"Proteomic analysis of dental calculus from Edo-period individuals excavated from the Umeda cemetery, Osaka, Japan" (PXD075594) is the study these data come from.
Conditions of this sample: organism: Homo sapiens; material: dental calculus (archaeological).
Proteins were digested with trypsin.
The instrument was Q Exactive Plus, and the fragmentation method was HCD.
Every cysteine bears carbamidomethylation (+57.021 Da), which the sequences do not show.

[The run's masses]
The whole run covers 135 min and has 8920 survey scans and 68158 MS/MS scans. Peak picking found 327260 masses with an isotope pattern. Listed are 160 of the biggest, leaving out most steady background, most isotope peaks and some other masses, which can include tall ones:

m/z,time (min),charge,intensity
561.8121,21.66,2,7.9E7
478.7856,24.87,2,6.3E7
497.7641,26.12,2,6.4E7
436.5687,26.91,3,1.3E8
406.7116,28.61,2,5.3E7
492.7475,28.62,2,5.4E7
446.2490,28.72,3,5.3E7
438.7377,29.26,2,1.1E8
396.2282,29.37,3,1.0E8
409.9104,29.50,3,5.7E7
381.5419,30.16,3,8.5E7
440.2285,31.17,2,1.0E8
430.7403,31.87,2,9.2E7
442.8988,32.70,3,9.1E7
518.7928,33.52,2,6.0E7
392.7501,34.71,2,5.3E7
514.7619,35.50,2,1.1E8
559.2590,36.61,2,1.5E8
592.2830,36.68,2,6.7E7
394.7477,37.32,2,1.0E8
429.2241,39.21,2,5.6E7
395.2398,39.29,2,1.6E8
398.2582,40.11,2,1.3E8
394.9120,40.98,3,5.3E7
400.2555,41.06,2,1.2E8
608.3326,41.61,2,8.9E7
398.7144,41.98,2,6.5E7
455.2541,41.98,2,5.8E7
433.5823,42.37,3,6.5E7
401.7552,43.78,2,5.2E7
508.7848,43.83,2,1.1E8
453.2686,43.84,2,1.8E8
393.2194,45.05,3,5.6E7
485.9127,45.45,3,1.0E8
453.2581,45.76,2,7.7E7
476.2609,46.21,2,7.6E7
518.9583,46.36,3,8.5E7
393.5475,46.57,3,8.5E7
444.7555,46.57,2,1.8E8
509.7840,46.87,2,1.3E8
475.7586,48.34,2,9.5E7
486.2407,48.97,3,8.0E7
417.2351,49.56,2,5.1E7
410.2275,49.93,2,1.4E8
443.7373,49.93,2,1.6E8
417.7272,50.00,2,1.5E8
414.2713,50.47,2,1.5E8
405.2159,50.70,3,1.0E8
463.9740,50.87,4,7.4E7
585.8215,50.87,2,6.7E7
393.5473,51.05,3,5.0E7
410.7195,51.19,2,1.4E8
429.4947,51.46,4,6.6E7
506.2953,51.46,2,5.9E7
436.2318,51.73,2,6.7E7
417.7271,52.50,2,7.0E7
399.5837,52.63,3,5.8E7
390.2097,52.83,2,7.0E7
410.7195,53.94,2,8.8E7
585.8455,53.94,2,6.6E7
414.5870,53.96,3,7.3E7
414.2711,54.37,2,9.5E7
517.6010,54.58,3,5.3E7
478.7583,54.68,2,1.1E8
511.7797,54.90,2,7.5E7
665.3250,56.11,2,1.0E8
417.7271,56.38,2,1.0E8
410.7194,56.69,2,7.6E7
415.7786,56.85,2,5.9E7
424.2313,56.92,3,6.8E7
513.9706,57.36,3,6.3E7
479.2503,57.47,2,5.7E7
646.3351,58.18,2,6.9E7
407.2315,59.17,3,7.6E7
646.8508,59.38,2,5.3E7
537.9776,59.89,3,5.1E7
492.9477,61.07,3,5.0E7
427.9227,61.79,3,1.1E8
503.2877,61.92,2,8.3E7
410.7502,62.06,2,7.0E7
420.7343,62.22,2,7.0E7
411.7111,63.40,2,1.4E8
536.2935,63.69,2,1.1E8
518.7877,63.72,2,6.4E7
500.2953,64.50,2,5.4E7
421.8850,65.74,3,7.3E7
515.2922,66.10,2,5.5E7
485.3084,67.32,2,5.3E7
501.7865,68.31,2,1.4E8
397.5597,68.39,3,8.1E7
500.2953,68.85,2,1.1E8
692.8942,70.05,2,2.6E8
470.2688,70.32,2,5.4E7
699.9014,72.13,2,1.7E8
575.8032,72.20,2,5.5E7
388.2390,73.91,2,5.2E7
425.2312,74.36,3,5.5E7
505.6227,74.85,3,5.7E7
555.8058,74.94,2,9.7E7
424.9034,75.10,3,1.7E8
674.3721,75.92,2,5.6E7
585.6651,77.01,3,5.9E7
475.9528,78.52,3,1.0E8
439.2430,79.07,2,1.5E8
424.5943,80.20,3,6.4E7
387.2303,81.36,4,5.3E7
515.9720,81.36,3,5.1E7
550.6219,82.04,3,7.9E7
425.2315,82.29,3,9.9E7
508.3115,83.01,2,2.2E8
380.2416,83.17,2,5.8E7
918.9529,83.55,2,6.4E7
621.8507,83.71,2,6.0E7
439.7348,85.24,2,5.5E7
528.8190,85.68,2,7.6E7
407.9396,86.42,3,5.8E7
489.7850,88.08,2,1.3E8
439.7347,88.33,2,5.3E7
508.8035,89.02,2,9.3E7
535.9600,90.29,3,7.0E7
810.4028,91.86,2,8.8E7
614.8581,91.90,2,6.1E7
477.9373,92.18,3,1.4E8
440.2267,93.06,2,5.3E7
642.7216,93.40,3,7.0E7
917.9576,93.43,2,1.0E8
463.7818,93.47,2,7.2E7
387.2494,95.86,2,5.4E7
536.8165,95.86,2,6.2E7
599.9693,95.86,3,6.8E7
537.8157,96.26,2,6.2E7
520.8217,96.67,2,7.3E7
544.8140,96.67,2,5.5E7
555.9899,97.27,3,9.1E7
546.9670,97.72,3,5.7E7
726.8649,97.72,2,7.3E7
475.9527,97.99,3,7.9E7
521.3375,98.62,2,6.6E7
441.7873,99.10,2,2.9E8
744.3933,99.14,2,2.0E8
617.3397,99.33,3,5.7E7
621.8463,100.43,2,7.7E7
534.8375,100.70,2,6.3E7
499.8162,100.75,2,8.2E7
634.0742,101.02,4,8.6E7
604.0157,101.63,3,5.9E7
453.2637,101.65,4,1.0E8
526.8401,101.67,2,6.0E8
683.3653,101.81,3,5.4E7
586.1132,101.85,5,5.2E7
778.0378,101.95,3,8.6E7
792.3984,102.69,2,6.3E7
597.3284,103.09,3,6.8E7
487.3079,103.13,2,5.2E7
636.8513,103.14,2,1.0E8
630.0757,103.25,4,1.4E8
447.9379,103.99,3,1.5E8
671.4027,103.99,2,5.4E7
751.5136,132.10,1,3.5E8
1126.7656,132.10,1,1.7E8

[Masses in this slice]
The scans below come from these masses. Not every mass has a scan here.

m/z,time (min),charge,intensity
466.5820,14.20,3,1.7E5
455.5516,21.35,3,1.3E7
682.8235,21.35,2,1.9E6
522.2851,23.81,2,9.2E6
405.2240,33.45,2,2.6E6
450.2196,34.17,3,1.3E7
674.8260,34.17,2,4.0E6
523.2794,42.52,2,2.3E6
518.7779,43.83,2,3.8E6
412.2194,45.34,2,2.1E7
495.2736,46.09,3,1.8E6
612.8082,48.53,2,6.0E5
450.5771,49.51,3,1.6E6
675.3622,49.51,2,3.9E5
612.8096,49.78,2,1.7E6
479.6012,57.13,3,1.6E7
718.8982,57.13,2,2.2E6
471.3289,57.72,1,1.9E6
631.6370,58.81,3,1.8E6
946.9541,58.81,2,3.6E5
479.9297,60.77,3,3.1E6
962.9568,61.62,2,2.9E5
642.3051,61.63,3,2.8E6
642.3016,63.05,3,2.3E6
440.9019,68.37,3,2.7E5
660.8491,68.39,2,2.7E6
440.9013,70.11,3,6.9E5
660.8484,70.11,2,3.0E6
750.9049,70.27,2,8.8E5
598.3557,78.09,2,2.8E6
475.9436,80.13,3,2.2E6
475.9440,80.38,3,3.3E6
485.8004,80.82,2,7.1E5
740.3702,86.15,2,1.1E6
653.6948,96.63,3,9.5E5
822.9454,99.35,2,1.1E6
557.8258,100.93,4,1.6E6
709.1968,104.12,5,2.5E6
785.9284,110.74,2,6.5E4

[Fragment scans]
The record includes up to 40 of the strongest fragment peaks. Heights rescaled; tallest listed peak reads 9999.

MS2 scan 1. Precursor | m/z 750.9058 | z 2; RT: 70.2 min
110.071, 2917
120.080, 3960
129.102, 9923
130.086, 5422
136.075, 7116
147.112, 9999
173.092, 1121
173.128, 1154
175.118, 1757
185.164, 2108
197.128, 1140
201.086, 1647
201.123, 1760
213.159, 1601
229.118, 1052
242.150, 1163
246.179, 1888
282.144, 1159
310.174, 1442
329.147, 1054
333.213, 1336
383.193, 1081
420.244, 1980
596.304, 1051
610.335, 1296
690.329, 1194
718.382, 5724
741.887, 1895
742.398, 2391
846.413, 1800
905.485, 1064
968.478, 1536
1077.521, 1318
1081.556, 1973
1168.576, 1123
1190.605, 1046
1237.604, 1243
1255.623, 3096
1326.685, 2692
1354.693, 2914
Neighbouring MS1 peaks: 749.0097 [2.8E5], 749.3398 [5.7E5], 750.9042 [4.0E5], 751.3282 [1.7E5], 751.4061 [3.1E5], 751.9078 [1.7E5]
Matched peaks: y1 +K (147.11) | y2 +V (246.18) | y3 +S (333.21) | y4 +S (420.24) | y11(2+) (610.34) | b3 +[Gln->pyro-Glu]-QAV (282.14) | b4 +T (383.19) | b6 +NV (596.30) | b9 +DRT (968.48) | b10 +I (1081.56) | b12 +SS (1255.62) | b13 +V (1354.69) | y1-H2O (129.10) | y1-NH3 (130.09) | b12-H2O (1237.60) | prec-NH3(2+) (742.40) | internal VT-CO (173.13) | internal VT (201.12) | internal NVD (329.15)
Best candidate: [Gln->pyro-Glu]-QAVTNVDRTISSVK - 0.99

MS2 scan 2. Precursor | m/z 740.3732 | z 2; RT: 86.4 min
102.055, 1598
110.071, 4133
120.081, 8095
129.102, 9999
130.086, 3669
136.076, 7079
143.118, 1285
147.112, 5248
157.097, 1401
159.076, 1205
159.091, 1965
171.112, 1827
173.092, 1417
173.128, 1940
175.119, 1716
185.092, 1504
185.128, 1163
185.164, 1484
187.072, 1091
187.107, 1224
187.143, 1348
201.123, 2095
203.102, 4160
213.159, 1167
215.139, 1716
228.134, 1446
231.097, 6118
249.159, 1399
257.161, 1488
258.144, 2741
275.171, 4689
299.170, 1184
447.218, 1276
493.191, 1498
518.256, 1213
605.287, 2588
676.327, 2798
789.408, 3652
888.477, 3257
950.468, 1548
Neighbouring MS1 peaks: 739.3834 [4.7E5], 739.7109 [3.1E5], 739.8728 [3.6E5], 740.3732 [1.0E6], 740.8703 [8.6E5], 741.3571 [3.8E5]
Matched peaks: y1 +K (147.11) | y2 +Q (275.17) | y4 +GD (447.22) | y5 +A (518.26) | y6 +S (605.29) | y7 +A (676.33) | y8 +L (789.41) | y9 +V (888.48) | b2 +TE (231.10) | b4 +FD (493.19) | y1-H2O (129.10) | y1-NH3 (130.09) | y2-H2O (257.16) | y2-NH3 (258.14) | a2 (203.10) | internal AS (159.08) | internal LA (185.13) | internal VL-CO (185.16) | internal VL (213.16) | immonium E (102.06) | immonium F (120.08)
Best candidate: TEFDVVLASAGDQK - 0.99

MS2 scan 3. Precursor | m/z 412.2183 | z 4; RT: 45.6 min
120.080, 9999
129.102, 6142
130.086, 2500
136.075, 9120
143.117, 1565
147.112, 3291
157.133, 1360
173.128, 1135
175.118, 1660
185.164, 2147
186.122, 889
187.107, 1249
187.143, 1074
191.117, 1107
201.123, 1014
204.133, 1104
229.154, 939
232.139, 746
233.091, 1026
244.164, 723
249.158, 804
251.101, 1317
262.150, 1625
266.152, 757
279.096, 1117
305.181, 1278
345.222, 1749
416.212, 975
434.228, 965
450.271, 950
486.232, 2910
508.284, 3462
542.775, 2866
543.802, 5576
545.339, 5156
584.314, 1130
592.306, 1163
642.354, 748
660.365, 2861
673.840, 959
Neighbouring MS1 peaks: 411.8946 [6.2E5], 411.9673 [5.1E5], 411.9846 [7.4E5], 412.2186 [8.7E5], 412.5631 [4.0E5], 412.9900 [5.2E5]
Matched peaks: y1 +R (175.12) | y2 +S (262.15) | y8(2+) (486.23) | y9(2+) +L (542.78) | y10(2+) +V (592.31) | y11(2+) +Y (673.84) | immonium Y (136.08)
Best candidate: AGGLYVLGTERHESR via the M+1 peak - 0.90

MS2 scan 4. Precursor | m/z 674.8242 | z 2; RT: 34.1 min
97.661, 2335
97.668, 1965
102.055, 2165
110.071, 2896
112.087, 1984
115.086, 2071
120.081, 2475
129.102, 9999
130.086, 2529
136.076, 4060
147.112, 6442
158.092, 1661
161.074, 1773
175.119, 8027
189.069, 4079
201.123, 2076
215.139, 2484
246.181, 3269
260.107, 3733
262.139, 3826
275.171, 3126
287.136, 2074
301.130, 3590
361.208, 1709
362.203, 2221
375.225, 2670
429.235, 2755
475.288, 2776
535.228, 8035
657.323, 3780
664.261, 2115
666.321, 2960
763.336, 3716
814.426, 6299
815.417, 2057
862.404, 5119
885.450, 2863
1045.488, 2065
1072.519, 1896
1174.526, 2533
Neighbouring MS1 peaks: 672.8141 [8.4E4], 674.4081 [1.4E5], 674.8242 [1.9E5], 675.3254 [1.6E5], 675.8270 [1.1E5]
Matched peaks: y1 +R (175.12) | y4 +ACE (535.23) | y5 +E (664.26) | y6 +V (763.34) | y7 +V (862.40) | b2 +GM (189.07) | b3 +A (260.11) | b8 (814.43) | b9 +A (885.45) | b10 +C (1045.49) | b11 +E (1174.53) | y1-NH3 (158.09) | y2-NH3 (287.14) | y9-NH3 (1072.52) | a2 (161.07) | prec-NH3(2+) (666.32) | immonium E (102.06) | immonium R-NH3 (112.09)
Best candidate: GMAARVVEACER - 0.99

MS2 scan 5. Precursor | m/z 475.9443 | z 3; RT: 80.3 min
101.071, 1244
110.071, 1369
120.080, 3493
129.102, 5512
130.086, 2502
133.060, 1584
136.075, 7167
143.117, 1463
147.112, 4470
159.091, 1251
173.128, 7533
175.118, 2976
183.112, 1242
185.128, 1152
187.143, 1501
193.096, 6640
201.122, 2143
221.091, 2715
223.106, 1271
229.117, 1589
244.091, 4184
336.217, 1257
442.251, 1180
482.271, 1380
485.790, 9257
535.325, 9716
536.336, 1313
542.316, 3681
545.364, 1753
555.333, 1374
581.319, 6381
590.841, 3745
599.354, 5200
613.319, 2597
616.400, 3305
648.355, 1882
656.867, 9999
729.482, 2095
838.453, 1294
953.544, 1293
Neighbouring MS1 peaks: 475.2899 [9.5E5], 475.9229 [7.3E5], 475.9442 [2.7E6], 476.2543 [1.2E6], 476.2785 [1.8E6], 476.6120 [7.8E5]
Matched peaks: y1 +R (175.12) | y6(2+) (336.22) | y9(2+) +GLE (485.79) | y10(2+) +V (535.33) | y11(2+) +Q (599.35) | y12(2+) +D (656.87) | b2 +LD (229.12) | b11(2+) (590.84) | y4-NH3 (442.25) | y5-NH3 (555.33) | y9-NH3 (953.54) | y12-NH3(2+) (648.36) | a2 (201.12) | immonium Q (101.07)
Best candidate: LDQVGLEVLGRAR - 0.99

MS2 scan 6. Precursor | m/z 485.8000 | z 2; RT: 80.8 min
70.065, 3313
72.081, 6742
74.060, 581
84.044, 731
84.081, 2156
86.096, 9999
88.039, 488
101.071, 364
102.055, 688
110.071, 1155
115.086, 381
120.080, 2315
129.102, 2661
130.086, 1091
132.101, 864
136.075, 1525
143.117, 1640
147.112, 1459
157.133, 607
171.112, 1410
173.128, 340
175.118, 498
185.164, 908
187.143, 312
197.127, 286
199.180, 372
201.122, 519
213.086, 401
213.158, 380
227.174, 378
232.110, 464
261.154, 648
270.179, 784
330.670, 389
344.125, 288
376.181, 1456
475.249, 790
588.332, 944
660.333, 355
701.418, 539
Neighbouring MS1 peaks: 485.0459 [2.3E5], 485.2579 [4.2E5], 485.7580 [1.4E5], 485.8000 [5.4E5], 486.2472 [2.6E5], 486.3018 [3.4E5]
Matched peaks: y1 +K (147.11) | y3 +GG (261.15) | y4 +N[Deamidated] (376.18) | y5 +V (475.25) | y6 +L (588.33) | y7 +I (701.42) | b2 +GL (171.11) | b3 +V (270.18) | y1-H2O (129.10) | y1-NH3 (130.09) | a2 (143.12) | internal LV-CO (185.16) | internal IL-CO (199.18) | internal LV (213.16) | internal IL (227.17) | immonium V (72.08) | immonium K-NH3 (84.08) | immonium L/I (86.10)
Best candidate: GLVILVN[Deamidated]GGK - 0.99

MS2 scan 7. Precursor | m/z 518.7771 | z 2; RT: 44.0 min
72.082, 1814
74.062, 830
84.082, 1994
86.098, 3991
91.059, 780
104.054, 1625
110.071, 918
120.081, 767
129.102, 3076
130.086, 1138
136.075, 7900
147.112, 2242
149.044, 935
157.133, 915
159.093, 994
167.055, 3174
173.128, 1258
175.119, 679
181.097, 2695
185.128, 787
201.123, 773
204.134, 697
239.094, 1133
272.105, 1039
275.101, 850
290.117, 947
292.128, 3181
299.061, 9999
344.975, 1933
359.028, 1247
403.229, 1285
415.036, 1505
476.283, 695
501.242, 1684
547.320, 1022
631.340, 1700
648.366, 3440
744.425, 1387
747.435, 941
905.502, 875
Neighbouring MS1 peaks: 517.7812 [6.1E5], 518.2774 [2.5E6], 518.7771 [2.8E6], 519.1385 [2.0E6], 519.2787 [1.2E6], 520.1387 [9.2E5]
Matched peaks: y1 +R (175.12) | y4 +TSL (476.28) | y5 +A (547.32) | y6 +T (648.37) | y7 +V (747.44) | y9 +GT (905.50) | b3 +MGT (290.12) | y6-NH3 (631.34) | b3-H2O (272.11) | immonium V (72.08) | immonium L/I (86.10) | immonium M (104.05)
Best candidate: MGTVTATSLR - 0.99

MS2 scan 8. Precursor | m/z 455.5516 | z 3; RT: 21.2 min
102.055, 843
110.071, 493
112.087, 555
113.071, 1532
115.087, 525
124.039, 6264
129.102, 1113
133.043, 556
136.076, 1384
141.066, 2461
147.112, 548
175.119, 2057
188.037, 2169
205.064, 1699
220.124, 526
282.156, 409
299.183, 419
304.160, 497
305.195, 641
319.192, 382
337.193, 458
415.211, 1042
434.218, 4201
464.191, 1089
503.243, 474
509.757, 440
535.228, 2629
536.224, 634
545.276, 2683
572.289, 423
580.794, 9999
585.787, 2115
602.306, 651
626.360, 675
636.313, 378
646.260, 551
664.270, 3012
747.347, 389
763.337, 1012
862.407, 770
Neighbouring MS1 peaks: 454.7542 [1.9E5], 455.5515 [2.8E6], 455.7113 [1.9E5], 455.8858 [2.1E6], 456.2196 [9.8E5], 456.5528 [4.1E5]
Compared with scan 4, this peptide measures about 16.00 Da heavier. Recurring here: that scan's y1, y4, y5, y6 and y7. Shifted by that mass: that scan's b2 to 205.06.
Matched peaks: y1 +R (175.12) | y2 +E (304.16) | y3 +C (464.19) | y4 +A (535.23) | y5 +E (664.27) | y6 +V (763.34) | y7 +V (862.41) | y8(2+) +R (509.76) | y9(2+) +A (545.28) | y10(2+) +A (580.79) | b2 +GM[Oxidation] (205.06) | b5 +AAR (503.24) | b6 +V (602.31) | y5-H2O (646.26) | b2-CH4SO (141.07) | prec-CH4SO(3+) (434.22) | internal AAR (299.18) | immonium E (102.06) | immonium R-NH3 (112.09) | immonium C(cam) (133.04)
Best candidate: GM[Oxidation]AARVVEACER - 0.99

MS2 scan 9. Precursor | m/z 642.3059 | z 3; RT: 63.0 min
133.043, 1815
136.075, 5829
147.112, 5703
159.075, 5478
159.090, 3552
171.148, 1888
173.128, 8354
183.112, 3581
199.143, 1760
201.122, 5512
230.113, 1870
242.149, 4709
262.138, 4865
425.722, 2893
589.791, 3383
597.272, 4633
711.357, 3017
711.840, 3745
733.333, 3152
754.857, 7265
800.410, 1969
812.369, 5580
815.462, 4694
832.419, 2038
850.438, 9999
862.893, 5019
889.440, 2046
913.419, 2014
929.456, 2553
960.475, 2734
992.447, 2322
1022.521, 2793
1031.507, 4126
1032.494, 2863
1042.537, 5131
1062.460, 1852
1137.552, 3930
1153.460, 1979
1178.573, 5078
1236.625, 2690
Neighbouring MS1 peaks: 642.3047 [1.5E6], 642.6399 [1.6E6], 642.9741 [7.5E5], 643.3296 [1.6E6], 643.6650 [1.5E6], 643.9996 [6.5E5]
Matched peaks: y1 +K (147.11) | y2 +D (262.14) | y7 (733.33) | y8 +R (889.44) | y9 +A (960.48) | y10 +A (1031.51) | y11 +F (1178.57) | y11(2+) (589.79) | y14(2+) +SGW (754.86) | y15(2+) +D (812.37) | y16(2+) +T (862.89) | y17(2+) +T (913.42) | b2 +VT (201.12) | b2-H2O (183.11) | a2 (173.13) | internal GT (159.08) | immonium W (159.09)
Best candidate: VTTDSGWFAARPSGTEDK - 0.99

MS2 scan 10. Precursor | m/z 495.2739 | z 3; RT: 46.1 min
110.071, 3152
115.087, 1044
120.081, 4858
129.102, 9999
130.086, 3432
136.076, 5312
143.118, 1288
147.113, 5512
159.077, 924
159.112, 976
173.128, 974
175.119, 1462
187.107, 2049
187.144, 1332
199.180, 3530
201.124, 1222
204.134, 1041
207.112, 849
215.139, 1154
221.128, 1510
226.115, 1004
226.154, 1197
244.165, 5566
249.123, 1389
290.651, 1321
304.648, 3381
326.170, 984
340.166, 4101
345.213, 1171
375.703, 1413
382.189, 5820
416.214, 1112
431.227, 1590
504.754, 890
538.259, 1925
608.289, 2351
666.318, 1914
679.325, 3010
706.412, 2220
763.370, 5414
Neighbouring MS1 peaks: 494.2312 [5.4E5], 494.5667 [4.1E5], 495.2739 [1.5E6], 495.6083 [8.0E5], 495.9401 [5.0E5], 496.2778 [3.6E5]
Matched peaks: y1 +K (147.11) | y2 +P (244.17) | y3 +T (345.21) | y6 +TFL (706.41) | b6 (608.29) | b6(2+) (304.65) | b7 +A (679.33) | b7(2+) (340.17) | y1-H2O (129.10) | y1-NH3 (130.09) | y2-H2O (226.15) | b10-H2O(2+) (504.75) | internal VT-CO (173.13) | internal LT-CO (187.14) | internal VT (201.12) | internal LT (215.14) | internal TF-CO (221.13) | internal TF (249.12) | immonium H (110.07) | immonium F (120.08)
Best candidate: AGRHGEAVTFLTPK - 0.90

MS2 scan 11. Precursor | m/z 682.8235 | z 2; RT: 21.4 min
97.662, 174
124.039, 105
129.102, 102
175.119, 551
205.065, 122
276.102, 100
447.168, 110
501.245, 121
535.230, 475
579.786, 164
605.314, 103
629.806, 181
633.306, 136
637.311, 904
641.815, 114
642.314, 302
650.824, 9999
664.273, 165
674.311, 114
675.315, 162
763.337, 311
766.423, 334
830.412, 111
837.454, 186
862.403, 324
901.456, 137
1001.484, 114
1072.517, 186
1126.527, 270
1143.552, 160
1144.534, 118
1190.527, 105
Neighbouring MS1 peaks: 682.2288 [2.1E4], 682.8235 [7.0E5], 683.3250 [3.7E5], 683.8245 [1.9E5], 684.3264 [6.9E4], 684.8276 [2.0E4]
Same neutral mass as scan 8, at another charge and at about the same time. Recurring here: that scan's b2, y1, y4, y5, y6 and y7.
Matched peaks: y1 +R (175.12) | y4 +ACE (535.23) | y5 +E (664.27) | y6 +V (763.34) | y7 +V (862.40) | b2 +GM[Oxidation] (205.07) | b3 +A (276.10) | b8 (830.41) | b9 +A (901.46) | b11 +CE (1190.53) | y3-NH3 (447.17) | y8-NH3 (1001.48) | y8-NH3(2+) (501.25) | y9-NH3 (1072.52) | y10-NH3 (1143.55) | b8-CH4SO (766.42) | b9-CH4SO (837.45) | b11-CH4SO (1126.53) | prec-CH4SO(2+) (650.82) | prec-NH3(2+) (674.31)
Best candidate: GM[Oxidation]AARVVEACER - 0.99

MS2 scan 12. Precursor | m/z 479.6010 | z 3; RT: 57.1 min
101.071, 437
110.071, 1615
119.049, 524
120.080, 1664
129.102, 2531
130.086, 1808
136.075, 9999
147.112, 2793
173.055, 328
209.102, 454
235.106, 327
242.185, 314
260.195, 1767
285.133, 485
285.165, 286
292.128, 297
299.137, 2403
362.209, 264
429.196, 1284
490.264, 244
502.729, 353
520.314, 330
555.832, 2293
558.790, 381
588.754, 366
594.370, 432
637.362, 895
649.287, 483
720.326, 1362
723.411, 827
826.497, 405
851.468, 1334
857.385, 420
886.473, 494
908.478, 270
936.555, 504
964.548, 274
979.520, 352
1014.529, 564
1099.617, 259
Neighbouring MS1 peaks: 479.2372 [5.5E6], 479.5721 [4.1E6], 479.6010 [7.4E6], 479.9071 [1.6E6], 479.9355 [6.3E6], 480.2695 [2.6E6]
Matched peaks: y1 +K (147.11) | y2 +I (260.20) | y7 (826.50) | y9(2+) +GR (520.31) | y10(2+) +A (555.83) | y11(2+) +Y (637.36) | y1-H2O (129.10) | y1-NH3 (130.09) | y2-H2O (242.19) | a2 (299.14) | internal YA (235.11) | internal AGR (285.17) | internal YAG (292.13) | immonium Q (101.07) | immonium Y (136.08)
Best candidate: YYAGRPVIEQIK - 0.99

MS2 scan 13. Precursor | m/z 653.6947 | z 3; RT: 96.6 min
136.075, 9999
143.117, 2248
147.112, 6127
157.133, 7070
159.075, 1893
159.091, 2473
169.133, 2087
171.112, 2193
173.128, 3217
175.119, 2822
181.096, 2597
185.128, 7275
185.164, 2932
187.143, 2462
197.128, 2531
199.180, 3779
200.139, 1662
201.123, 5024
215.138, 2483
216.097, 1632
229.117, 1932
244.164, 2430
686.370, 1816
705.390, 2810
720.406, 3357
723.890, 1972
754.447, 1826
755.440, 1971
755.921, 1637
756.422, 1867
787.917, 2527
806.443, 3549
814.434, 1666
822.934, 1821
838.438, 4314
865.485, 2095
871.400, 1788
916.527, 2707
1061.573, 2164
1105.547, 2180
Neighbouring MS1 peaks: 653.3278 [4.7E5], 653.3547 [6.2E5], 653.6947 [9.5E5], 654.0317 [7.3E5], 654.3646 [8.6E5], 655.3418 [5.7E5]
Matched peaks: y1 +K (147.11) | y10 (1061.57) | y14(2+) (723.89) | y16(2+) +GA (787.92) | y17(2+) +T (838.44) | b2 +AL (185.13) | y2-H2O (200.14) | y2-NH3 (201.12) | y16-CH4SO(2+) (755.92) | y17-CH4SO(2+) (806.44) | a2 (157.13) | internal GAS (216.10) | y16-CH4SO(2+) isotope (756.42)
Best candidate: ALVTGASQGIGM[Oxidation]AIARDLAK - 0.90

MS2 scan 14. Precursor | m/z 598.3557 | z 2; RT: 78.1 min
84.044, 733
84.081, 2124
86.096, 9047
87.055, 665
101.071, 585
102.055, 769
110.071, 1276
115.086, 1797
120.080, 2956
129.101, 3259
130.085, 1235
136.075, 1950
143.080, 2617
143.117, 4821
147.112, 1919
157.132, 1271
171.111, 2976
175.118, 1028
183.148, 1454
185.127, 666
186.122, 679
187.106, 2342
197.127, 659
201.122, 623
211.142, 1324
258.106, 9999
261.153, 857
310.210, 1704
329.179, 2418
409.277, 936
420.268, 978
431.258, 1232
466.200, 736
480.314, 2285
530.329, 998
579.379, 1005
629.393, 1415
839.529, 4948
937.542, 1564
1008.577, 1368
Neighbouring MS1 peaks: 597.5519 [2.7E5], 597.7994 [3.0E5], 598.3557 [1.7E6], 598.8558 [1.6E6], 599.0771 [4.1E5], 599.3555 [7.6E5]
Matched peaks: y1 +K (147.11) | y2 +N (261.15) | y4 +AV (431.26) | y5 +V (530.33) | y6 +V (629.39) | y8 +PI (839.53) | y8(2+) (420.27) | b2 +AA (143.08) | b3 +D (258.11) | y1-H2O (129.10) | y1-NH3 (130.09) | a2 (115.09) | internal VA-CO (143.12) | internal VA (171.11) | internal PI-CO (183.15) | internal VP (197.13) | internal PI (211.14) | internal VPI (310.21) | internal VPIV (409.28) | internal PIVVA (480.31) | internal PIVVAV (579.38) | immonium K-NH3 (84.08) | immonium L/I (86.10) | immonium N (87.06)
Best candidate: AADVPIVVAVNK - 0.99

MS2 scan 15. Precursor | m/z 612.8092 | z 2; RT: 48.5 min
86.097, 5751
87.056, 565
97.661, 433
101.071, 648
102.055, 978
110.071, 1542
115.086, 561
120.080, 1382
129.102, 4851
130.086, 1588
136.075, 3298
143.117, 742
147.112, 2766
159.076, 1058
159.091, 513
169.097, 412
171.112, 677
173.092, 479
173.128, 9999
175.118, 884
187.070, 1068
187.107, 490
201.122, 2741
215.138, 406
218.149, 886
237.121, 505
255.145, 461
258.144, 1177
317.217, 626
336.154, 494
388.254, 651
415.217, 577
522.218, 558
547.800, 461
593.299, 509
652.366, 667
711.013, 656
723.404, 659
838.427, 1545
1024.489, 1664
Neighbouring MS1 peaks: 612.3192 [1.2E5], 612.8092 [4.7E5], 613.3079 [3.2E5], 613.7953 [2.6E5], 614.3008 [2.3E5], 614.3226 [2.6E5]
Matched peaks: y1 +K (147.11) | y2 +A (218.15) | y3 +V (317.22) | y4 +A (388.25) | y6 +TY (652.37) | y7 +A (723.40) | y8 +D (838.43) | y10 +GE (1024.49) | b2 +SL (201.12) | b3 +G (258.14) | y1-H2O (129.10) | y1-NH3 (130.09) | a2 (173.13) | internal LG-CO (143.12) | internal GE-CO (159.08) | internal LG (171.11) | internal AT (173.09) | internal GE (187.07) | internal ATY (336.15) | immonium L/I (86.10) | immonium E (102.06) | immonium Y (136.08)
Best candidate: SLGEDATYAVAK - 0.99

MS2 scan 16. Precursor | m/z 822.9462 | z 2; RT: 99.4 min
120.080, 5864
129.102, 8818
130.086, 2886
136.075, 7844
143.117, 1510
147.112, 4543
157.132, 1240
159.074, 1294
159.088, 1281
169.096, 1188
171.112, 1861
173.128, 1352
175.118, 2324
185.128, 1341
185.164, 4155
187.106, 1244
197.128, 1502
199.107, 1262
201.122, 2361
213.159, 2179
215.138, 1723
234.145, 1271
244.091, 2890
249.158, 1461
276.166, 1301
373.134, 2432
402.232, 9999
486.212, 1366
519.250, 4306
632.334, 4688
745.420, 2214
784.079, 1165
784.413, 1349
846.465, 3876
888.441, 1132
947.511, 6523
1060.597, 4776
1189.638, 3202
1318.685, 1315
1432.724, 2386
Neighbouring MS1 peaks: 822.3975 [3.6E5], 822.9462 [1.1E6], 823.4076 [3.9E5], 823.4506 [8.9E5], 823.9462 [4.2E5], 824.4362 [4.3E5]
Matched peaks: y1 +R (175.12) | y2 +T (276.17) | y5 +GGE (519.25) | y6 +L (632.33) | y7 +I (745.42) | y8 +T (846.47) | y9 +T (947.51) | y10 +L (1060.60) | y11 +E (1189.64) | y12 +E (1318.69) | y13 +N (1432.72) | b2 +IV (213.16) | a2 (185.16) | internal GGE (244.09) | internal NEE (373.13)
Best candidate: IVNEELTTILGGETR - 0.99

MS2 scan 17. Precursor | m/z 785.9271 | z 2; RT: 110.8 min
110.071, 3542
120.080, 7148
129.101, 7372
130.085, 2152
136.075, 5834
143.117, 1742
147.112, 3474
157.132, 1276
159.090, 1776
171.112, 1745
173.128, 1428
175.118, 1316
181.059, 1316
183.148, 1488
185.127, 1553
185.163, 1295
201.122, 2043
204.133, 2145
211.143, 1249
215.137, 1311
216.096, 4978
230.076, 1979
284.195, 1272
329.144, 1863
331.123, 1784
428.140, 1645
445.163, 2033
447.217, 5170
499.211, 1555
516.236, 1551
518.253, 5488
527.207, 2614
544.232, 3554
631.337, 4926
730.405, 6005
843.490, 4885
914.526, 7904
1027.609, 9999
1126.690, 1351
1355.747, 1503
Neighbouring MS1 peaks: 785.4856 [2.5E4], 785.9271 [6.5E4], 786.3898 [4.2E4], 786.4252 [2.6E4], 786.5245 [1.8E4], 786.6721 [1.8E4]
Matched peaks: y1 +K (147.11) | y2 +G (204.13) | y5 +GGE (447.22) | y6 +A (518.25) | y7 +L (631.34) | y8 +V (730.41) | y9 +I (843.49) | y10 +A (914.53) | y11 +L (1027.61) | y14 +N[Deamidated]NV (1355.75) | b2 +SQ (216.10) | b3 +N[Deamidated] (331.12) | b4 +N (445.16) | b5 +V (544.23) | y1-H2O (129.10) | y1-NH3 (130.09) | b4-NH3 (428.14) | b5-NH3 (527.21) | a5 (516.24) | internal LA-CO (157.13) | internal LA (185.13) | internal N[Deamidated]N (230.08) | internal VLA (284.20) | internal N[Deamidated]NV (329.14)
Best candidate: SQN[Deamidated]NVLAIVLAGGEGK - 0.98

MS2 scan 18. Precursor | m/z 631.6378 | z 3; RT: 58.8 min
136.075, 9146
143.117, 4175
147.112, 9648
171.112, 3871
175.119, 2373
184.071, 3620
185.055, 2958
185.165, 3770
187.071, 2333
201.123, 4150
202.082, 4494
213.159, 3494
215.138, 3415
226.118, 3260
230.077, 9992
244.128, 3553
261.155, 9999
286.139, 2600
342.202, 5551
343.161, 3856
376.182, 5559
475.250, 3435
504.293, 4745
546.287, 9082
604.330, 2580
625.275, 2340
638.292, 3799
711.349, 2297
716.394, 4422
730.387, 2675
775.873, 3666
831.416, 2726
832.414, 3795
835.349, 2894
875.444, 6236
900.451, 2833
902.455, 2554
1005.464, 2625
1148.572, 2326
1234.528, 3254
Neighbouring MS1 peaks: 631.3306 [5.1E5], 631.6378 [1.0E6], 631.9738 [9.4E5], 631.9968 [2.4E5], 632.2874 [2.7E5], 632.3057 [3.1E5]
Matched peaks: y1 +K (147.11) | y2 +N (261.16) | y3 +D (376.18) | y4 +V (475.25) | y5 +A (546.29) | y7 +GI (716.39) | y8 +D (831.42) | y9 +A (902.46) | y13(2+) (711.35) | y14(2+) +E (775.87) | y15(2+) +I (832.41) | b2 +ND (230.08) | b3 +I (343.16) | b11 (1234.53) | y2-NH3 (244.13) | a2 (202.08) | internal GI-CO (143.12) | internal GI (171.11) | internal AD (187.07) | internal DGI (286.14) | immonium Y (136.08)
Best candidate: NDIEERYAADGIAVDNK - 0.99

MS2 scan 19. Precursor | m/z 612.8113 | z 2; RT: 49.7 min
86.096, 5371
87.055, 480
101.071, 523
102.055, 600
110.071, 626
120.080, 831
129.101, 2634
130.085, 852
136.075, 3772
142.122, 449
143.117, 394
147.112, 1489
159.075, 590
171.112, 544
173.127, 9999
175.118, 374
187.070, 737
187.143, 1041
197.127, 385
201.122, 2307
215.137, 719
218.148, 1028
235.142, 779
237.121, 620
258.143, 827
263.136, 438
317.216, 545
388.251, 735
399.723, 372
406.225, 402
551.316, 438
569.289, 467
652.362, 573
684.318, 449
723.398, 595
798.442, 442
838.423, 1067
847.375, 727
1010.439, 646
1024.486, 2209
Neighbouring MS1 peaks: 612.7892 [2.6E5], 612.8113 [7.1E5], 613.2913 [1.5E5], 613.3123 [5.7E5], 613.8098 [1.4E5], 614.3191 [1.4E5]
Same precursor as scan 15. Recurring here: that scan's y1, y2, y3, y4, y6, y7, y8 and y10.
Matched peaks: y1 +K (147.11) | y2 +A (218.15) | y3 +V (317.22) | y4 +A (388.25) | y5 +Y (551.32) | y6 +T (652.36) | y7 +A (723.40) | y8 +D (838.42) | y10 +GE (1024.49) | y11(2+) +L (569.29) | b2 +SL (201.12) | b3 +G (258.14) | y1-H2O (129.10) | y1-NH3 (130.09) | a2 (173.13) | internal LG-CO (143.12) | internal GE-CO (159.08) | internal LG (171.11) | internal GE (187.07) | immonium L/I (86.10) | immonium E (102.06) | immonium Y (136.08)
Best candidate: SLGEDATYAVAK - 0.99

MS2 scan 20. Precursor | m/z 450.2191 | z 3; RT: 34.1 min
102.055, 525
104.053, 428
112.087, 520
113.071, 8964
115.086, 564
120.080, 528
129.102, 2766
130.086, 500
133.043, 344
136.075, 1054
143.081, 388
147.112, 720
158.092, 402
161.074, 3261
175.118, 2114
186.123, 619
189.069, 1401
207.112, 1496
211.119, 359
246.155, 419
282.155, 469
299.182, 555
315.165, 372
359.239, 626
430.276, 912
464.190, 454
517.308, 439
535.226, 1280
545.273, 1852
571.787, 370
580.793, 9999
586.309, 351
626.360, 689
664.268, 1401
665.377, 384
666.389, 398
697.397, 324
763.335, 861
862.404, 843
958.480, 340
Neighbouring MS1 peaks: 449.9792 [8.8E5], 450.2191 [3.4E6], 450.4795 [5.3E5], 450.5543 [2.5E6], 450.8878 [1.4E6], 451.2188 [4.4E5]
The same neutral mass as scan 4, in a different charge state and at about the same time. Shared peaks include scan 4's b2, y1, y4, y5, y6 and y7.
Matched peaks: y1 +R (175.12) | y3 +CE (464.19) | y4 +A (535.23) | y5 +E (664.27) | y6 +V (763.34) | y7 +V (862.40) | y9(2+) +AR (545.27) | y10(2+) +A (580.79) | b2 +GM (189.07) | b6 (586.31) | y1-NH3 (158.09) | y10-H2O(2+) (571.79) | a2 (161.07) | internal AA-CO (115.09) | internal AA (143.08) | internal AAR (299.18) | immonium E (102.06) | immonium M (104.05) | immonium R-NH3 (112.09) | immonium C(cam) (133.04)
Best candidate: GMAARVVEACER - 0.99

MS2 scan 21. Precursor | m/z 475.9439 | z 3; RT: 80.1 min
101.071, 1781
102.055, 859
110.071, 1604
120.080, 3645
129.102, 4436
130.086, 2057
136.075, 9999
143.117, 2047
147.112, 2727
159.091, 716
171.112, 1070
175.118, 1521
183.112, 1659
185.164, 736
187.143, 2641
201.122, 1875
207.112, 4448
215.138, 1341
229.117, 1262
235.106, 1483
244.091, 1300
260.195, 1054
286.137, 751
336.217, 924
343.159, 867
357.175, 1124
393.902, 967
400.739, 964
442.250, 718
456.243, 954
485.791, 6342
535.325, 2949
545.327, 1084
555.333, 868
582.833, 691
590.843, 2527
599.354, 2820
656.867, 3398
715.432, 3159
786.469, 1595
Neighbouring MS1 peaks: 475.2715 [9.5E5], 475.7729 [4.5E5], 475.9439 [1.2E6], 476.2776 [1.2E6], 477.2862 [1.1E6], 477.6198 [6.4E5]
Same precursor as scan 5 and at about the same time. Recurring here: scan 5's b2, y1, y6(2+), y9(2+), y10(2+), y11(2+) and y12(2+).
Matched peaks: y1 +R (175.12) | y6(2+) (336.22) | y7(2+) +E (400.74) | y9(2+) +GL (485.79) | y10(2+) +V (535.33) | y11(2+) +Q (599.35) | y12(2+) +D (656.87) | b2 +LD (229.12) | b3 +Q (357.18) | b4 +V (456.24) | y4-NH3 (442.25) | y5-NH3 (555.33) | a2 (201.12) | internal DQV (343.16) | immonium Q (101.07) | immonium E (102.06)
Best candidate: LDQVGLEVLGRAR - 0.99

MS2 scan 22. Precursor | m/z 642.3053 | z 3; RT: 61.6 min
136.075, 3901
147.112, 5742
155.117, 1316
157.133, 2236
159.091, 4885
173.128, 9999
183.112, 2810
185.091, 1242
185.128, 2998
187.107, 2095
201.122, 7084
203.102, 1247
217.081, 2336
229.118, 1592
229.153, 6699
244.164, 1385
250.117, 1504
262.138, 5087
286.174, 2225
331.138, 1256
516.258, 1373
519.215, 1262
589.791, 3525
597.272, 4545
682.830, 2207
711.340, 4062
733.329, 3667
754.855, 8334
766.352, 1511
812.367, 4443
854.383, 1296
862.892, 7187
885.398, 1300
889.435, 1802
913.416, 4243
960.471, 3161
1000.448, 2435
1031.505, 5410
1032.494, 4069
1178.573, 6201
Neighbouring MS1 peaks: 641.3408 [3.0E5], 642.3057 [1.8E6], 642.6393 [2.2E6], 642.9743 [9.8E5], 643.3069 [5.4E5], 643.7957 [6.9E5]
Same precursor as scan 9. Shared peaks include that scan's y9, y10, y11, y11(2+), y14(2+), y15(2+), y16(2+) and y17(2+).
Matched peaks: y1 +K (147.11) | y2 +D (262.14) | y7 (733.33) | y8 +R (889.44) | y9 +A (960.47) | y10 +A (1031.51) | y10(2+) (516.26) | y11 +F (1178.57) | y11(2+) (589.79) | y12(2+) +W (682.83) | y13(2+) +G (711.34) | y14(2+) +S (754.86) | y15(2+) +D (812.37) | y16(2+) +T (862.89) | y17(2+) +T (913.42) | b2 +VT (201.12) | y16-NH3(2+) (854.38) | b2-H2O (183.11) | a2 (173.13) | internal PS (185.09) | internal TT (203.10) | internal TD (217.08) | internal SGW (331.14) | immonium W (159.09)
Best candidate: VTTDSGWFAARPSGTEDK - 0.99

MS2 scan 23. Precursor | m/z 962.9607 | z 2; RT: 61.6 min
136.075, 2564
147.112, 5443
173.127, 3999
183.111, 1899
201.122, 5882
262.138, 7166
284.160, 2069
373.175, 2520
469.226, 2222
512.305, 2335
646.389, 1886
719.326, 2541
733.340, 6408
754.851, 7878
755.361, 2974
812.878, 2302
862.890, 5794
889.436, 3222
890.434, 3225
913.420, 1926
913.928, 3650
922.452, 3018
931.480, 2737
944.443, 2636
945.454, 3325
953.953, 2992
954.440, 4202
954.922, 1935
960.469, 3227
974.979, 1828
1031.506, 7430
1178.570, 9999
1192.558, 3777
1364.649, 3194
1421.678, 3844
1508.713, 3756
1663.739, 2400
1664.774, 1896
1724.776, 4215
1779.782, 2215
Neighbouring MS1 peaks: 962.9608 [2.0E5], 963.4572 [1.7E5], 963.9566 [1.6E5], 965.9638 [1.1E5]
The same neutral mass as scan 9, at another charge. The peaks in common include that scan's y7, y8, y9, y10, y11, y14(2+), y16(2+) and y17(2+).
Matched peaks: y1 +K (147.11) | y2 +D (262.14) | y7 (733.34) | y8 +R (889.44) | y9 +A (960.47) | y10 +A (1031.51) | y11 +F (1178.57) | y12 +W (1364.65) | y13 +G (1421.68) | y14 +S (1508.71) | y14(2+) (754.85) | y16 +TD (1724.78) | y16(2+) (862.89) | y17(2+) +T (913.42) | b2 +VT (201.12) | b11 (1192.56) | y3-H2O (373.18) | b2-H2O (183.11) | b3-H2O (284.16) | a2 (173.13) | prec-H2O(2+) (953.95) | prec-NH3(2+) (954.44) | y8 isotope (890.43) | y17(2+) isotope (913.93)
Best candidate: VTTDSGWFAARPSGTEDK - 0.90

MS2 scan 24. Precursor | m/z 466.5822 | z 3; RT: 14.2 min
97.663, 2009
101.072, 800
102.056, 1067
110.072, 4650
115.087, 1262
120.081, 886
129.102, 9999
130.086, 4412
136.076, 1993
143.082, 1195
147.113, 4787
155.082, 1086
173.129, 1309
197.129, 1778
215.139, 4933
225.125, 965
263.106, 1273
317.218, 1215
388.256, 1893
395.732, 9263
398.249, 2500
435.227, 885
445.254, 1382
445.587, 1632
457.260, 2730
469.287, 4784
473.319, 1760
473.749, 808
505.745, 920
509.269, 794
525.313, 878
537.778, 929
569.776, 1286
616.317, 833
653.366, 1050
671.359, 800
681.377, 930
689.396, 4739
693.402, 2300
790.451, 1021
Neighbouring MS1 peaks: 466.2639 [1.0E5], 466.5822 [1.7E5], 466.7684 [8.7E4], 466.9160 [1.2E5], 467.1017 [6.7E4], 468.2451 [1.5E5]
Matched peaks: y1 +K (147.11) | y3 +GL (317.22) | y4 +A (388.26) | y5 +H (525.31) | y6 +Q (653.37) | b4 (398.25) | b5 +A (469.29) | b6 +M[Oxidation] (616.32) | b9(2+) +EQH (505.75) | b11(2+) +AG (569.78) | y1-H2O (129.10) | y1-NH3 (130.09) | immonium Q (101.07) | immonium E (102.06) | immonium H (110.07)
Best candidate: RVAAAM[Oxidation]EQHAGLK - 0.99

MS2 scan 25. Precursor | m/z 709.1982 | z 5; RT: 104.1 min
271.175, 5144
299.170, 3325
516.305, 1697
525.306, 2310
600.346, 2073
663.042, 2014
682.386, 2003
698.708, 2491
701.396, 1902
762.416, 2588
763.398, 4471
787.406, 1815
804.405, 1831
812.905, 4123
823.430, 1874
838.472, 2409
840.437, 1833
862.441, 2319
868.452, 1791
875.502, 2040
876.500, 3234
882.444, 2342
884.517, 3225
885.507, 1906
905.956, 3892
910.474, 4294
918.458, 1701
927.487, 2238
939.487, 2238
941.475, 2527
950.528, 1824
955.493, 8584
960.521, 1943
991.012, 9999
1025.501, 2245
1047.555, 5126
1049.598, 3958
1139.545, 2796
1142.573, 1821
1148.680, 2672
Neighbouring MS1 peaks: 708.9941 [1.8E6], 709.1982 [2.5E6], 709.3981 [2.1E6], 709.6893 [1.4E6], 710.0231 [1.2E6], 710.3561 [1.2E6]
Matched peaks: y6 (682.39) | y8 +GV (838.47) | y19(2+) (955.49) | y20(2+) +A (991.01) | y21(2+) +I (1047.56) | y21(3+) (698.71) | b4 (299.17) | a4 (271.18)
Best candidate: AAGVVLLRPASPGTGVIAGGSARAVLECAGVHDVLAK via the M+2 peak - 0.60

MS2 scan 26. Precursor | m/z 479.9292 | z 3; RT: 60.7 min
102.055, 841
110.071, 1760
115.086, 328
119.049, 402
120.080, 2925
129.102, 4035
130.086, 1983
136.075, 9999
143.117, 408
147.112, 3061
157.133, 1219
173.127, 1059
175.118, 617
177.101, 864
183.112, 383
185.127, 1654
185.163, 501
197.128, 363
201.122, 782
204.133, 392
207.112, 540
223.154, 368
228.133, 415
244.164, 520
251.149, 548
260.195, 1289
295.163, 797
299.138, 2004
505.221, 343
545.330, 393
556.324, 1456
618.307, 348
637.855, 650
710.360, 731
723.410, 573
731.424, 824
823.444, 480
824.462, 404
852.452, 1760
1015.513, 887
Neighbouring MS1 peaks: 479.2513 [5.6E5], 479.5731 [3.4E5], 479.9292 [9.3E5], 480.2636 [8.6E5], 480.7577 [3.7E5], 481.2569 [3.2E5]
Relative to scan 12, the neutral mass is about 0.98 Da heavier. The peaks in common include scan 12's y1 and y2. Shifted by that mass, divided by the ion's charge: scan 12's y10(2+) to 556.32, y11(2+) to 637.86.
Matched peaks: y1 +K (147.11) | y2 +I (260.20) | y10(2+) (556.32) | y11(2+) +Y (637.86) | y1-H2O (129.10) | y1-NH3 (130.09) | a2 (299.14) | internal PV (197.13) | immonium E (102.06) | immonium Y (136.08)
Best candidate: YYAGRPVIEQ[Deamidated]IK - 0.70

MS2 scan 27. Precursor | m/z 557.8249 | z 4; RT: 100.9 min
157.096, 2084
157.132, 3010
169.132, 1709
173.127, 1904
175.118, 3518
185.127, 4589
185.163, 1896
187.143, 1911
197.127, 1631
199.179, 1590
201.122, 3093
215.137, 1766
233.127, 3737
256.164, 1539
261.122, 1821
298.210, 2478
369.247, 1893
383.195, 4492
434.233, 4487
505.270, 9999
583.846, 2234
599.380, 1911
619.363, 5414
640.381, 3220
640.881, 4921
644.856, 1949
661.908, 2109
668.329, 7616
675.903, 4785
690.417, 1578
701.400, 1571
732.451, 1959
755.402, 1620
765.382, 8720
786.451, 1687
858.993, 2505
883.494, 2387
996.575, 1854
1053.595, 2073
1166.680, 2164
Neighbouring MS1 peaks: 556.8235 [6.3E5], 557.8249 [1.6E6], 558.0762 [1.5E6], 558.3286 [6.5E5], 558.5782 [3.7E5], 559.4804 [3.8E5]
Matched peaks: y1 +R (175.12) | y4 +STA (434.23) | y5 +A (505.27) | y6 +Y (668.33) | y7 +P (765.38) | y7(2+) (383.20) | b2 +IA (185.13) | b3 +L (298.21) | b4 +A (369.25) | b11 (1166.68) | b11(2+) (583.85) | b12(2+) +A (619.36) | b13(2+) +L (675.90) | b14(2+) +L (732.45) | a2 (157.13) | internal PY-CO (233.13) | internal ALA (256.16) | internal PY (261.12)
Best candidate: IALAVKN[Deamidated]AREVALLPYASTAR - 0.90

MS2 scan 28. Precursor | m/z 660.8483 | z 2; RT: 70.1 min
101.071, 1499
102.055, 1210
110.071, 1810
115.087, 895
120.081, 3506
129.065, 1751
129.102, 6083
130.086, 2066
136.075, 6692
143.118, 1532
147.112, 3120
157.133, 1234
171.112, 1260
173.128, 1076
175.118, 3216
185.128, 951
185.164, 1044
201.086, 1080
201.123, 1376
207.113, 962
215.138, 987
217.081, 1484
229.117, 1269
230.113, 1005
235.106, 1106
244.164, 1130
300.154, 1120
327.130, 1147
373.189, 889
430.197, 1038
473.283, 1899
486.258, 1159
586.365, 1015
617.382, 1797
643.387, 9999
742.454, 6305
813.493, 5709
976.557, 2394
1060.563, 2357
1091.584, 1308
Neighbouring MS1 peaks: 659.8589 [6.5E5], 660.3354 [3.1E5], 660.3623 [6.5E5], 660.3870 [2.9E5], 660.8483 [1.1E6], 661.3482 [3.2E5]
Matched peaks: y1 +R (175.12) | y4 +AVQ (473.28) | y5 +L (586.37) | y6 +G (643.39) | y7 +V (742.45) | y8 +A (813.49) | y9 +Y (976.56) | y10 +N[Deamidated] (1091.58) | b2 +GA (129.07) | b3 +T (230.11) | b4-H2O (327.13) | a2 (101.07) | internal AV-CO (143.12) | internal LA-CO (157.13) | internal AV (171.11) | internal LA (185.13) | internal YA-CO (207.11) | internal TN[Deamidated] (217.08) | internal YA (235.11) | immonium Y (136.08)
Best candidate: GATN[Deamidated]YAVGLAVQR - 0.99

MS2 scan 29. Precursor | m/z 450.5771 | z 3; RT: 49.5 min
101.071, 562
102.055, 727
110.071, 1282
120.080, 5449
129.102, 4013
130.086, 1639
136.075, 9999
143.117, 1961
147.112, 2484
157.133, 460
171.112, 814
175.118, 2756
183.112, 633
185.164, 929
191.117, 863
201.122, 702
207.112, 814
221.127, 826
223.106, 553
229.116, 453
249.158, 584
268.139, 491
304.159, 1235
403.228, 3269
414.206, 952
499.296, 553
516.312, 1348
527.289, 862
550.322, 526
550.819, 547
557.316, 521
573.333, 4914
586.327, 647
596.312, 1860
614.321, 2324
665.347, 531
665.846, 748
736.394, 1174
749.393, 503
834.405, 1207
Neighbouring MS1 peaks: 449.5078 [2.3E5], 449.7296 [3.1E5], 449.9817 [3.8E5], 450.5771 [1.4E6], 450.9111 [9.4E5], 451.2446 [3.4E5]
Matched peaks: y1 +R (175.12) | y2 +E (304.16) | y3 +V (403.23) | y4 +L (516.31) | y5 +G (573.33) | y6 +Y (736.39) | b3 +QRE (414.21) | b4 +I (527.29) | b5 +S (614.32) | b7 +YG (834.41) | b2-NH3 (268.14) | b5-H2O (596.31) | a1 (101.07) | a4 (499.30) | a5 (586.33) | internal GL-CO (143.12) | internal GL (171.11) | internal IS-H2O (183.11) | internal IS (201.12) | internal VE (229.12) | immonium E (102.06) | immonium Y (136.08)
Best candidate: QREISYGLVER - 0.99

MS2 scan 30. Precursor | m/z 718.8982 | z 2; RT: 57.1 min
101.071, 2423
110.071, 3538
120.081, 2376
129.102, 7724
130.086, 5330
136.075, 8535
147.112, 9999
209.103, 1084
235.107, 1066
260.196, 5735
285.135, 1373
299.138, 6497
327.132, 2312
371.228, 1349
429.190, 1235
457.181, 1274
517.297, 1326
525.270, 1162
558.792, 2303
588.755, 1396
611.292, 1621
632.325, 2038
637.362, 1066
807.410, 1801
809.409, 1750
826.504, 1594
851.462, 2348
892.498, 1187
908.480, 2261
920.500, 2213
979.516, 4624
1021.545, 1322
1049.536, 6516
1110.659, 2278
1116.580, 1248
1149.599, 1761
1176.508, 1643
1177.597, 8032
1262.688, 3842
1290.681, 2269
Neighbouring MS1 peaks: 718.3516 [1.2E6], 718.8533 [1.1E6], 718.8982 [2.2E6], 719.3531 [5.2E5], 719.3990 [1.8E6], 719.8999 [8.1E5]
The same neutral mass as scan 12, at another charge and at about the same time. The peaks in common include that scan's y1, y2, y7 and y11(2+).
Matched peaks: y1 +K (147.11) | y2 +I (260.20) | y4 +EQ (517.30) | y7 +PVI (826.50) | y10 +AGR (1110.66) | y11(2+) +Y (637.36) | b2 +YY (327.13) | b5 +AGR (611.29) | b7 +PV (807.41) | b8 +I (920.50) | b9 +E (1049.54) | b9(2+) (525.27) | b10 +Q (1177.60) | b11 +I (1290.68) | y1-H2O (129.10) | y1-NH3 (130.09) | y3-NH3 (371.23) | a2 (299.14) | a8 (892.50) | a9 (1021.55) | a10 (1149.60) | a11 (1262.69) | internal YA (235.11) | immonium Q (101.07) | immonium Y (136.08)
Best candidate: YYAGRPVIEQIK - 0.99

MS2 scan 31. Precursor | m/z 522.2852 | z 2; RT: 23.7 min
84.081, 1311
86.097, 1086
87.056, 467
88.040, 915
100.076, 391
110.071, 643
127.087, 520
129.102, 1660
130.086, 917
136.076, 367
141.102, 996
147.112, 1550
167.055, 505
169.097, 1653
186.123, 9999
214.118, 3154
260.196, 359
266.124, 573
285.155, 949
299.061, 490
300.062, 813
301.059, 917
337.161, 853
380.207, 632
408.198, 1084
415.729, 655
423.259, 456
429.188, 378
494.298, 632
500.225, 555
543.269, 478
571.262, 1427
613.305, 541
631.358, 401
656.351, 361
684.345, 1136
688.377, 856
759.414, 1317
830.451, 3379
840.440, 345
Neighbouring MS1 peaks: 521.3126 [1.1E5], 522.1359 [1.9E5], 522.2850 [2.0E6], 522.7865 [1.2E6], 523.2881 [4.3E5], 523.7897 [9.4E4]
Matched peaks: y1 +K (147.11) | y2 +I (260.20) | y3 +Y (423.26) | y4 +A (494.30) | y5 +H (631.36) | y6 +G (688.38) | y7 +A (759.41) | y7(2+) (380.21) | y8 +A (830.45) | y8(2+) (415.73) | b2 +NV (214.12) | b3 +A (285.16) | y1-H2O (129.10) | y1-NH3 (130.09) | a1 (87.06) | a2 (186.12) | internal AGH (266.12) | internal AAGH (337.16) | internal GHAY (429.19) | immonium K-NH3 (84.08) | immonium L/I (86.10) | immonium H (110.07) | immonium Y (136.08)
Best candidate: NVAAGHAYIK - 0.99

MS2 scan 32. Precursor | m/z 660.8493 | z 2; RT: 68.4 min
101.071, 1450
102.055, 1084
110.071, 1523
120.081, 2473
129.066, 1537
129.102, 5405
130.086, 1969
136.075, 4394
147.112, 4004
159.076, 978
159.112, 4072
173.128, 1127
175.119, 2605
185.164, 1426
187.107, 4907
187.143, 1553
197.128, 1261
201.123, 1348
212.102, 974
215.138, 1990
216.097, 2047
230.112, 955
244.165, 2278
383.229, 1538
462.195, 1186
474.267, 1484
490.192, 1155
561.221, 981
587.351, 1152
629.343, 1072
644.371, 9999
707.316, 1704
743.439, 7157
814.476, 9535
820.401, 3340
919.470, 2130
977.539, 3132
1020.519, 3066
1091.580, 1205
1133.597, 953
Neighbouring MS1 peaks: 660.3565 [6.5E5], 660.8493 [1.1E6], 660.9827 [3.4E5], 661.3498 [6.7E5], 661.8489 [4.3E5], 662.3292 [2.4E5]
Same precursor as scan 28, but 2 min earlier. A modification may sit on another residue here, which would move the fragments between the two sites. Recurring here: scan 28's b2, b3, y1 and y10.
Matched peaks: y1 +R (175.12) | y4 +AVQ[Deamidated] (474.27) | y5 +L (587.35) | y6 +G (644.37) | y7 +V (743.44) | y8 +A (814.48) | y9 +Y (977.54) | y10 +N (1091.58) | b2 +GA (129.07) | b3 +T (230.11) | b3-H2O (212.10) | b5-NH3 (490.19) | a2 (101.07) | internal TN (216.10) | immonium Y (136.08)
Best candidate: GATNYAVGLAVQ[Deamidated]R - 0.95

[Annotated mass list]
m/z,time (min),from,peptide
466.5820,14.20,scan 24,RVAAAM[Oxidation]EQHAGLK
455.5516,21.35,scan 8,GM[Oxidation]AARVVEACER
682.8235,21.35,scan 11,GM[Oxidation]AARVVEACER
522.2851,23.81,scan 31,NVAAGHAYIK
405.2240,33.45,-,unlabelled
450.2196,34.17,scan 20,GMAARVVEACER
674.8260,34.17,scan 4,GMAARVVEACER
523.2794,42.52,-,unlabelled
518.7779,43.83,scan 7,MGTVTATSLR
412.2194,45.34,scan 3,AGGLYVLGTERHESR via the M+1 peak
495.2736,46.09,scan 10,AGRHGEAVTFLTPK
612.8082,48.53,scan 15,SLGEDATYAVAK
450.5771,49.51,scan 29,QREISYGLVER
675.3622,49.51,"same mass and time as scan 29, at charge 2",QREISYGLVER
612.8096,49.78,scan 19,SLGEDATYAVAK
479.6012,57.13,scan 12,YYAGRPVIEQIK
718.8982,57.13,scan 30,YYAGRPVIEQIK
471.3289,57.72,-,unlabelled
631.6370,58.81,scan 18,NDIEERYAADGIAVDNK
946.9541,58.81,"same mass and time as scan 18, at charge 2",NDIEERYAADGIAVDNK
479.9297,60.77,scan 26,YYAGRPVIEQ[Deamidated]IK (uncertain)
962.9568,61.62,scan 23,VTTDSGWFAARPSGTEDK
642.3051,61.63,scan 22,VTTDSGWFAARPSGTEDK
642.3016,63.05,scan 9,VTTDSGWFAARPSGTEDK
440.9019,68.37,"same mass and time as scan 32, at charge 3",GATNYAVGLAVQ[Deamidated]R
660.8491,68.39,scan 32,GATNYAVGLAVQ[Deamidated]R
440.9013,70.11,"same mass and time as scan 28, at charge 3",GATN[Deamidated]YAVGLAVQR
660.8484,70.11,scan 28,GATN[Deamidated]YAVGLAVQR
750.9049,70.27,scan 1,[Gln->pyro-Glu]-QAVTNVDRTISSVK
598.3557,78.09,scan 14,AADVPIVVAVNK
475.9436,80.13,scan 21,LDQVGLEVLGRAR
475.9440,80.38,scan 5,LDQVGLEVLGRAR
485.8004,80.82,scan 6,GLVILVN[Deamidated]GGK
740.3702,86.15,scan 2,TEFDVVLASAGDQK
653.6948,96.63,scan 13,ALVTGASQGIGM[Oxidation]AIARDLAK
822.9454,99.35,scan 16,IVNEELTTILGGETR
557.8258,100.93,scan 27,IALAVKN[Deamidated]AREVALLPYASTAR
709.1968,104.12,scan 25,AAGVVLLRPASPGTGVIAGGSARAVLECAGVHDVLAK via the M+2 peak (uncertain)
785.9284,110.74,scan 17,SQN[Deamidated]NVLAIVLAGGEGK